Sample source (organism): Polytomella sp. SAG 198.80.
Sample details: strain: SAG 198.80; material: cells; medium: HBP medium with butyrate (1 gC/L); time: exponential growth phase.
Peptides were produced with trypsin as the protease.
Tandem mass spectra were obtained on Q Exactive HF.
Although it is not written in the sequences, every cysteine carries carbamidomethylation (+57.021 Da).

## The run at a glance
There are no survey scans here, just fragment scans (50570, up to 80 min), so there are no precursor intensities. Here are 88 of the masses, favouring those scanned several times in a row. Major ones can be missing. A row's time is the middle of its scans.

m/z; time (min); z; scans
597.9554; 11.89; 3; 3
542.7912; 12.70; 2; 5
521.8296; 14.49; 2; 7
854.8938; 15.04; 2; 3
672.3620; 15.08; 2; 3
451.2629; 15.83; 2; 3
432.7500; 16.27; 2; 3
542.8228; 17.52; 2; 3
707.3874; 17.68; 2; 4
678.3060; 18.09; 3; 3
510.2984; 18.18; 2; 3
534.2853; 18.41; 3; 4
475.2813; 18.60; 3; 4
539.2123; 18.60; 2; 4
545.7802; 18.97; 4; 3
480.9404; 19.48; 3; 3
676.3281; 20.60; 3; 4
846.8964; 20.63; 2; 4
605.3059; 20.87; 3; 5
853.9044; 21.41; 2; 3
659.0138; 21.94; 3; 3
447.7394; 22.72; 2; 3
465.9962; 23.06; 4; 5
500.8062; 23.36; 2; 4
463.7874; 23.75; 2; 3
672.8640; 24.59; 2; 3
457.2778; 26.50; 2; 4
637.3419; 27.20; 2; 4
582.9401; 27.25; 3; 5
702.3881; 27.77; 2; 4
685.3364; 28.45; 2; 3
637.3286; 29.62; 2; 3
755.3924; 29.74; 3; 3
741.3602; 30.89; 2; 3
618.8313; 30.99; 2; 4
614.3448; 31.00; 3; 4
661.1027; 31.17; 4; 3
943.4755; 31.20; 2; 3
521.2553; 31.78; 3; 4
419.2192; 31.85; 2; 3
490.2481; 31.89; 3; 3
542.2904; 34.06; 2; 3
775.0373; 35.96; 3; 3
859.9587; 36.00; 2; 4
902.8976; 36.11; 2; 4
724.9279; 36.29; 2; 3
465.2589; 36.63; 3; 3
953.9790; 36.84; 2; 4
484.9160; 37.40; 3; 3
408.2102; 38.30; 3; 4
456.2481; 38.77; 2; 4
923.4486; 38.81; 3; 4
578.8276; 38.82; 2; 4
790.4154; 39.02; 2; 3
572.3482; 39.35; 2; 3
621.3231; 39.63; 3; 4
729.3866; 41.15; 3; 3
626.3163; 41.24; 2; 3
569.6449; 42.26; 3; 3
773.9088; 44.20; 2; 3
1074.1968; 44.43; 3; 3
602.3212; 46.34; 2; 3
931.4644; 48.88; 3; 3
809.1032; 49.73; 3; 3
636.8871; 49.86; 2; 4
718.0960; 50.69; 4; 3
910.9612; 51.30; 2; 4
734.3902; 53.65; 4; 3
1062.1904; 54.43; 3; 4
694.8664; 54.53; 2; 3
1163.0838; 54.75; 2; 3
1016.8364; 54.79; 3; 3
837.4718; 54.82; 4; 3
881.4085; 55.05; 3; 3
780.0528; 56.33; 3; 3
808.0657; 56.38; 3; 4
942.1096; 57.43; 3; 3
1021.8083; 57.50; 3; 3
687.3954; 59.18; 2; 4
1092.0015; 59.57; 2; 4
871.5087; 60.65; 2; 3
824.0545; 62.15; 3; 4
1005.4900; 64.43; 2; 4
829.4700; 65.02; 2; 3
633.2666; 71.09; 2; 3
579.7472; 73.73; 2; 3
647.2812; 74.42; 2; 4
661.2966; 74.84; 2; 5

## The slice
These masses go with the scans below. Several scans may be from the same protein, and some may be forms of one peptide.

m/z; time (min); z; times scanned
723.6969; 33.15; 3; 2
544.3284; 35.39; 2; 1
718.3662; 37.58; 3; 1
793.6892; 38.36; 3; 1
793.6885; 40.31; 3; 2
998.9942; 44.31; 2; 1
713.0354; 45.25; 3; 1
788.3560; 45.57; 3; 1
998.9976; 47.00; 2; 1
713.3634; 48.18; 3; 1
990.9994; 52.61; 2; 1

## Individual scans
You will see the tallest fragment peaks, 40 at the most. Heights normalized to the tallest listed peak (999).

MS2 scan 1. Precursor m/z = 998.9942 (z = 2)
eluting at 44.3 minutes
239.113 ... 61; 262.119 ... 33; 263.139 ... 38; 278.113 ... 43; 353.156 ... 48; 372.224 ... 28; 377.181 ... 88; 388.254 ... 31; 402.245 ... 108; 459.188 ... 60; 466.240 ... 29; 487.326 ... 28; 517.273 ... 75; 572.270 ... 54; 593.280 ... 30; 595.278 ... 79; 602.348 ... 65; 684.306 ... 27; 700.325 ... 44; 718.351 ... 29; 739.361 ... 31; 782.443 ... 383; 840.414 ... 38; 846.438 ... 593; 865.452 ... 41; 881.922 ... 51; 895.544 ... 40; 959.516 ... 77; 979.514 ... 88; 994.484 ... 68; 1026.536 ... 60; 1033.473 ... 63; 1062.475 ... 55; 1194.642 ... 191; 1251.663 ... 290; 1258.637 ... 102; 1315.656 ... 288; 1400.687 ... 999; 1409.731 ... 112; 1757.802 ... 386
Leading candidate: VYNFSAGPAMLPM(ox)DVLQK (confident, 99%)
Interpreted peaks:
y7+	846.438
y7-CH4SO+	782.443
y12+	1315.656
y14-CH4SO+	1409.731
y11+	1258.637
b3+	377.181
y8+	959.516
y5+	602.348
internal PM(ox)DV	459.188
internal PM(ox)DVL	572.270
b2+	263.139
y3+	388.254
b5-H2O+	593.280
y4+	487.326

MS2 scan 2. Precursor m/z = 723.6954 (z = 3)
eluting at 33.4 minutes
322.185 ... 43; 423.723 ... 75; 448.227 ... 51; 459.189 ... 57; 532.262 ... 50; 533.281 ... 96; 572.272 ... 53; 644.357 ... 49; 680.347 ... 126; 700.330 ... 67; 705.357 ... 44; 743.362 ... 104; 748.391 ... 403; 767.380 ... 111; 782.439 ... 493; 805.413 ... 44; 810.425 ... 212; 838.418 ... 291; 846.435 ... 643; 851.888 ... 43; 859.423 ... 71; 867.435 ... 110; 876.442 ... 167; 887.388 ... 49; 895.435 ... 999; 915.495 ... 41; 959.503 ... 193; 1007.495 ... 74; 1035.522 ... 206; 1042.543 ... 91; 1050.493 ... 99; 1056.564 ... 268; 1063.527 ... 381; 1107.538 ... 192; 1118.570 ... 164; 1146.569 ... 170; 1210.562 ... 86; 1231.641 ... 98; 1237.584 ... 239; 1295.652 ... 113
Leading candidate: RVYNFSAGPAM(ox)LPM(ox)DVLQK (probable, 90%)
Interpreted peaks:
b8+	895.435
y7+	846.435
y7-CH4SO+	782.439
b10+	1063.527
b7+	838.418
a7+	810.425
b11-CH4SO+	1146.569
b5+	680.347
b6+	767.380
b4+	533.281
b11+	1210.562
y7++	423.723
internal PM(ox)DVLQ	700.330
internal PM(ox)DV	459.189
internal PM(ox)DVL	572.272
b8++	448.227
b10++	532.262

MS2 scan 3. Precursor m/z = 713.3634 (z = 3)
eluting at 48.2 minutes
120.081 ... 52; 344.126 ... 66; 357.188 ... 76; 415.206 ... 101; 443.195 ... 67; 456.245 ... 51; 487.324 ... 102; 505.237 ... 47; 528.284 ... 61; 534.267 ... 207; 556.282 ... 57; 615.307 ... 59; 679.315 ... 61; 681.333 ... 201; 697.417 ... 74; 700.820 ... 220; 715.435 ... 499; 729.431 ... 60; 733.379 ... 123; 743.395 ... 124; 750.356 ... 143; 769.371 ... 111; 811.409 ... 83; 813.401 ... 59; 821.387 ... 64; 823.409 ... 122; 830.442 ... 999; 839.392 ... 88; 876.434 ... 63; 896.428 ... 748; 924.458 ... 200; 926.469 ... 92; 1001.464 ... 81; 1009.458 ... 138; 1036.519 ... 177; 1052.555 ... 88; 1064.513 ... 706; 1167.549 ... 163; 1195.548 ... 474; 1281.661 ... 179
Leading candidate: RVYN(deam)FSAGPAMLPMDVLQK (probable, 95%)
Interpreted peaks:
y7+	830.442
b8+	896.428
b10+	1064.513
b11+	1195.548
b4+	534.267
b5+	681.333
y12-H2O+	1281.661
a10+	1036.519
b6-H2O+	750.356
y6+	733.379
y4+	487.324
b7+	839.392
a7+	811.409
internal PMDV	443.195
internal PMD	344.126
b7-H2O+	821.387
y7-NH3+	813.401
internal PMDVL	556.282
b2-NH3++	120.081
internal DVLQ	456.245

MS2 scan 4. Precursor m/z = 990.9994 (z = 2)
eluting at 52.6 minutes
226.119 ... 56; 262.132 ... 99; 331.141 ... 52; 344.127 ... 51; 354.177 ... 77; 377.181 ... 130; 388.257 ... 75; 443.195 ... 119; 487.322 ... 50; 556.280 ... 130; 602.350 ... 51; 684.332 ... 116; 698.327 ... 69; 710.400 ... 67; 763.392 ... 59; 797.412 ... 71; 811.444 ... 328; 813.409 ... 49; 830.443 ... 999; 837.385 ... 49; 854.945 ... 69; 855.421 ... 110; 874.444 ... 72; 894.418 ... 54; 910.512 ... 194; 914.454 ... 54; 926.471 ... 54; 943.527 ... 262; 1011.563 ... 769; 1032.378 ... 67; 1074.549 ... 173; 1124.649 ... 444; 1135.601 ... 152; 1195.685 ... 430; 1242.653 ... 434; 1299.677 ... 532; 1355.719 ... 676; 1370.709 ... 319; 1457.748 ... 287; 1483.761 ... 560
Compared with scan 1, this peptide measures about 15.99 Da lighter. Shared peaks include scan 1's b3+, y3+, y4+ and y5+. Moved by the same mass: scan 1's y7+ to 830.443, y8+ to 943.527, y11+ to 1242.653, y12+ to 1299.677.
Leading candidate: VYNFSAGPAMLPMDVLQK (confident, 99%)
Interpreted peaks:
y7+	830.443
y12+	1299.677
y11+	1242.653
y13+	1370.709
y14+	1457.748
y8+	943.527
b3+	377.181
internal PMDVL	556.280
internal PMDV	443.195
y3+	388.257
internal AGP	226.119
y5+	602.350
internal PMD	344.127
y4+	487.322
y7-NH3+	813.409

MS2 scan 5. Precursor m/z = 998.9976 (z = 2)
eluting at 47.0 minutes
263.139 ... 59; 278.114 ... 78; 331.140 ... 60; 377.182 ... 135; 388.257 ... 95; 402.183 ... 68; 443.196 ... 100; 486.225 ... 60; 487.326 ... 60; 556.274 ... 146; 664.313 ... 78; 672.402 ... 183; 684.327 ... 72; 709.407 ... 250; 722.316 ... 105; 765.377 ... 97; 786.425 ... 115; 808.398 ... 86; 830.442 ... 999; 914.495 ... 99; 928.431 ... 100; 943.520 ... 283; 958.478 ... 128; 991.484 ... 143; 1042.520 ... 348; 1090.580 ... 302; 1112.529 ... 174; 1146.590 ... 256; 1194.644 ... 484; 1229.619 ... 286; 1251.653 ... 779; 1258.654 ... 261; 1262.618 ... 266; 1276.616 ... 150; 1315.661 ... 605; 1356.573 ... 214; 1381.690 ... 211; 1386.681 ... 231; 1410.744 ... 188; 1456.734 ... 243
Same precursor as scan 1, but 3 min later. A modification may sit on another residue here, which would move the fragments between the two sites. Shared peaks include scan 1's b2+, b3+, y3+, y4+, y11+ and y12+.
Leading candidate: VYNFSAGPAM(ox)LPMDVLQK (confident, 99%)
Interpreted peaks:
y7+	830.442
y12+	1315.661
y9+	1090.580
y8+	943.520
y11+	1258.654
y14-NH3+	1456.734
b3+	377.182
b7-NH3+	722.316
internal PMDV	443.196
y3+	388.257
b6-H2O+	664.313
y4+	487.326
b2+	263.139

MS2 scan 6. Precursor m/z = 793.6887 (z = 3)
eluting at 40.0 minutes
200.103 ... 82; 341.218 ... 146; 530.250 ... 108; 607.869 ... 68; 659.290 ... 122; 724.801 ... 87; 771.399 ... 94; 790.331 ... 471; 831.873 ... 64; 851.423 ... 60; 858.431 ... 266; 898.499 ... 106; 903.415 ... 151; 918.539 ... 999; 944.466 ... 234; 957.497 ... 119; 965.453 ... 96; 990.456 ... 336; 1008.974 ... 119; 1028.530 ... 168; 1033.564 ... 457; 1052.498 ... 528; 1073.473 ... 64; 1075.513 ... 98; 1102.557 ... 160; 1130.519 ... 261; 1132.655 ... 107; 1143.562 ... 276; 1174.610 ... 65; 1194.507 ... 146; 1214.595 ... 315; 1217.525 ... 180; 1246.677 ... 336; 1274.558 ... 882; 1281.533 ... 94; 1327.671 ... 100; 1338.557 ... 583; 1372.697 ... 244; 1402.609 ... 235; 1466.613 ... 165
Leading candidate: AQADLIDWQGSGM(ox)SIMEMSHR (confident, 99%)
Interpreted peaks:
y12-CH4SO+	1274.558
y12+	1338.557
y6+	790.331
y8+	990.456
y13-CH4SO+	1402.609
y13+	1466.613
y7+	903.415
y10+	1194.507
y5+	659.290
y4+	530.250
y11+	1281.533
y13-H2O++	724.801
b2+	200.103

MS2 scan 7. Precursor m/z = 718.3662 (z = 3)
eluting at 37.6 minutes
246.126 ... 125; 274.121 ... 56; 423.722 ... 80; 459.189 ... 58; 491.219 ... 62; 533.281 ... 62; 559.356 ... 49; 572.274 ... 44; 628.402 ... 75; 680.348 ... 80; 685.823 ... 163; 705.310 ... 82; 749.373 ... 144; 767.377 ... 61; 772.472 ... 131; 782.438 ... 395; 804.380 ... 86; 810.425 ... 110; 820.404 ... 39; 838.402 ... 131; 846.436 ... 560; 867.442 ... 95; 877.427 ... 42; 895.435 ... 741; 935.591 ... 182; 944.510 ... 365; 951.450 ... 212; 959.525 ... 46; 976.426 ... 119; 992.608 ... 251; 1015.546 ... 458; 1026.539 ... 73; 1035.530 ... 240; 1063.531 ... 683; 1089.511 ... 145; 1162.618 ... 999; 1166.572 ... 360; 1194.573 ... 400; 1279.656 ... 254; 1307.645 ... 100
Relative to scan 2, the neutral mass is about 15.99 Da lighter. Recurring here: that scan's b4+, b5+, b6+, b8+, b10+, y7+ and y7++. Shifted by that mass: scan 2's b11+ to 1194.573.
Leading candidate: RVYNFSAGPAMLPM(ox)DVLQK (probable, 90%)
Interpreted peaks:
b8+	895.435
b10+	1063.531
y7+	846.436
b11+	1194.573
y7-CH4SO+	782.438
a11+	1166.572
a12+	1279.656
a10+	1035.530
y6+	749.373
b12+	1307.645
a8+	867.442
y7++	423.722
b5+	680.348
b4+	533.281
b6+	767.377
internal PM(ox)DV	459.189
y8+	959.525
internal PM(ox)DVL	572.274
b8-H2O+	877.427
b7-H2O+	820.404

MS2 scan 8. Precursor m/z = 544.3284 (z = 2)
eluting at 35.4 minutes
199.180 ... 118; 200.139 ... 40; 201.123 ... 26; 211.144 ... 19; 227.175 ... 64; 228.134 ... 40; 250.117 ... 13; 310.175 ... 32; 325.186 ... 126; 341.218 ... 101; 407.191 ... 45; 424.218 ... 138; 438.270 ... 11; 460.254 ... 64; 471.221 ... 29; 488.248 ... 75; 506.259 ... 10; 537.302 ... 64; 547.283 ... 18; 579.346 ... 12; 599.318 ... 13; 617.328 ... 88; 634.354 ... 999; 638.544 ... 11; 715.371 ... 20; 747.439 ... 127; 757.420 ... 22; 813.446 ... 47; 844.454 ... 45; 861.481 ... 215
Leading candidate: LLNIPLNYK (confident, 99%)
Interpreted peaks:
y5+	634.354
y7+	861.481
y3+	424.218
y6+	747.439
internal NIP	325.186
a2+	199.180
b3+	341.218
y5-NH3+	617.328
internal PLNY	488.248
y4+	537.302
b2+	227.175
y3-NH3+	407.191
y7-NH3+	844.454
internal LN	228.134
internal LN-CO	200.139
y2+	310.175
internal IP	211.144
internal LNIP	438.270

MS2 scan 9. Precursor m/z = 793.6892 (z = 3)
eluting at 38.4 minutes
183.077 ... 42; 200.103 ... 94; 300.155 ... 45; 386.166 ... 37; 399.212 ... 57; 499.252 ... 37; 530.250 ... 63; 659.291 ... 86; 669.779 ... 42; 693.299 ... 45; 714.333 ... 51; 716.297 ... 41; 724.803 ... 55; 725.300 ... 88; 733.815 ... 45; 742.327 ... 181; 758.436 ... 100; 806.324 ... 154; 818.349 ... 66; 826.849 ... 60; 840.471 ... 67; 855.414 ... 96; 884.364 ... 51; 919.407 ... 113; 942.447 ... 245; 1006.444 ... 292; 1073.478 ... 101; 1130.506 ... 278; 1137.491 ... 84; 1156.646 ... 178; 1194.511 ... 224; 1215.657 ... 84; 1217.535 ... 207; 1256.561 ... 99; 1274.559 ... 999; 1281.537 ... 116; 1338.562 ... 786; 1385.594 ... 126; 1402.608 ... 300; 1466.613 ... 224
Same precursor as scan 6, but 2 min earlier. A modification may sit on another residue here, which would move the fragments between the two sites. The peaks in common include that scan's b2+, y4+, y5+, y10+, y11+, y12+ and y13+.
Leading candidate: AQADLIDWQGSGMSIM(ox)EMSHR (confident, 99%)
Interpreted peaks:
y12-CH4SO+	1274.559
y12+	1338.562
y8+	1006.444
y10-CH4SO+	1130.506
y8-CH4SO+	942.447
y13+	1466.613
y10+	1194.511
y11-CH4SO+	1217.535
y6-CH4SO+	742.327
y6+	806.324
y11+	1281.537
y7+	919.407
y7-CH4SO+	855.414
b2+	200.103
y13-NH3++	725.300
y5+	659.291
y9+	1137.491
y14-NH3++	818.349
y4+	530.250
y14++	826.849
y3+	399.212
y13-H2O++	724.803
y15++	884.364
y13++	733.815
internal ADL	300.155
b2-NH3+	183.077
y12++	669.779
b4+	386.166
b5+	499.252

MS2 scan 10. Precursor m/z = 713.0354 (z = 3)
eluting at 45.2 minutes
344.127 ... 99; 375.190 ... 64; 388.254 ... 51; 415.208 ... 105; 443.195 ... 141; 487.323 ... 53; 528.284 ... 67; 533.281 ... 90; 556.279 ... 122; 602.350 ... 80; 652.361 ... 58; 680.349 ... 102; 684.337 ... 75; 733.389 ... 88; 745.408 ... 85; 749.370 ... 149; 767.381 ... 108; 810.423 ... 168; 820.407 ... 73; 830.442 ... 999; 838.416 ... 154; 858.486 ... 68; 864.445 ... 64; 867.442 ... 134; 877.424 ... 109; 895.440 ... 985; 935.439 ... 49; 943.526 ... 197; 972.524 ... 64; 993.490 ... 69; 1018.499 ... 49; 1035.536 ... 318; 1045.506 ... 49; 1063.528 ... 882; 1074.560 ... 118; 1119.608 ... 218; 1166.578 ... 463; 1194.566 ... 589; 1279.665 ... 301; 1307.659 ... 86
Compared with scan 3, the neutral mass is about 0.98 Da lighter. The peaks in common include scan 3's y4+, y6+ and y7+. Shifted by that mass: that scan's b4+ to 533.281, b5+ to 680.349, b7+ to 838.416, b8+ to 895.440, b10+ to 1063.528.
Leading candidate: RVYNFSAGPAMLPMDVLQK (confident, 99%)
Interpreted peaks:
y7+	830.442
b8+	895.440
b10+	1063.528
b11+	1194.566
a11+	1166.578
a10+	1035.536
a12+	1279.665
y8+	943.526
a7+	810.423
b7+	838.416
b6-H2O+	749.370
internal PMDV	443.195
a8+	867.442
internal PMDVL	556.279
y9+	1074.560
b8-H2O+	877.424
b6+	767.381
b5+	680.349
internal PMD	344.127
b4+	533.281
y6+	733.389
b12+	1307.659
y5+	602.350
internal PMDVLQ	684.337
b7-H2O+	820.407
b6-H2O++	375.190
y4+	487.323
y3+	388.254

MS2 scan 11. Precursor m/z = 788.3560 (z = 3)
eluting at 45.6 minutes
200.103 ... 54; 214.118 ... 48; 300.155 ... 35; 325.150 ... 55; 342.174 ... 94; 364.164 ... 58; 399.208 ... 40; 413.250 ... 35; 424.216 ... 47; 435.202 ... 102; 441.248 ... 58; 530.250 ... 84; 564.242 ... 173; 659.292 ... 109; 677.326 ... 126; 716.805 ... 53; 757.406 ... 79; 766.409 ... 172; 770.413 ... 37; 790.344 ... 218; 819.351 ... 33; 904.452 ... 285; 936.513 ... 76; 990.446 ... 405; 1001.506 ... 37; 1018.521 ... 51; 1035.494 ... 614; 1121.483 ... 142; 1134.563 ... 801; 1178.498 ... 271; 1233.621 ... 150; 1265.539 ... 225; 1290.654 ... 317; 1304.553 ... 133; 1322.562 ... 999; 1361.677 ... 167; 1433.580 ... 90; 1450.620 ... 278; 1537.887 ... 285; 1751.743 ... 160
Against scan 6, this peptide measures about 16.00 Da lighter. Recurring here: that scan's b2+, y4+, y5+ and y8+. Shifted by that mass: that scan's y10+ to 1178.498, y11+ to 1265.539, y12+ to 1322.562, y13+ to 1450.620.
Leading candidate: AQADLIDWQGSGMSIMEMSHR (confident, 99%)
Interpreted peaks:
y12+	1322.562
y8+	990.446
y13+	1450.620
y10+	1178.498
y11+	1265.539
y9+	1121.483
y12-H2O+	1304.553
y5+	659.292
y13-NH3+	1433.580
y4+	530.250
b2+	200.103
y13-H2O++	716.805
y3+	399.208
internal ADL	300.155
Likely interfering peptide: VNAGVVMNLIEACGK, 2+, precursor 787.90. Ions: b2+ 214.118, b4+ 342.174, y3+ 364.164, y4+ 435.202, b5+ 441.248, y5+ 564.242, y6+ 677.326, y8+ 904.452, y9+ 1035.494, y10+ 1134.563, y12+ 1290.654

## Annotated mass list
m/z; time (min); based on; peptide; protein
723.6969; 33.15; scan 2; RVYNFSAGPAM(ox)LPM(ox)DVLQK; Phosphoserine aminotransferase (A0A7S0VRF6)
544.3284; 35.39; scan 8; LLNIPLNYK; Phosphoserine aminotransferase (A0A7S0VRF6)
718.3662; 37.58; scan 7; RVYNFSAGPAMLPM(ox)DVLQK; Phosphoserine aminotransferase (A0A7S0VRF6)
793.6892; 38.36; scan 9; AQADLIDWQGSGMSIM(ox)EMSHR; Phosphoserine aminotransferase (A0A7S0VRF6)
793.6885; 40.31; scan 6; AQADLIDWQGSGM(ox)SIMEMSHR; Phosphoserine aminotransferase (A0A7S0VRF6)
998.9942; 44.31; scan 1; VYNFSAGPAMLPM(ox)DVLQK; Phosphoserine aminotransferase (A0A7S0VRF6)
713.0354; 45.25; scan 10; RVYNFSAGPAMLPMDVLQK; Phosphoserine aminotransferase (A0A7S0VRF6)
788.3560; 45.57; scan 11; AQADLIDWQGSGMSIMEMSHR; Phosphoserine aminotransferase (A0A7S0VRF6)
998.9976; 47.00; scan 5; VYNFSAGPAM(ox)LPMDVLQK; Phosphoserine aminotransferase (A0A7S0VRF6)
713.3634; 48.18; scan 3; RVYN(deam)FSAGPAMLPMDVLQK; Phosphoserine aminotransferase (A0A7S0VRF6)
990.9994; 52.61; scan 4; VYNFSAGPAMLPMDVLQK; Phosphoserine aminotransferase (A0A7S0VRF6)

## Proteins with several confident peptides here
- Scans 1, 2, 3, 4, 5, 6, 7, 8, 9, 10 and 11: 4 peptides of Phosphoserine aminotransferase (PPAR00522_LOCUS22059, A0A7S0VRF6, Polytomella parva). These scans cover residues 37-76 and 94-102 of its 392 residues.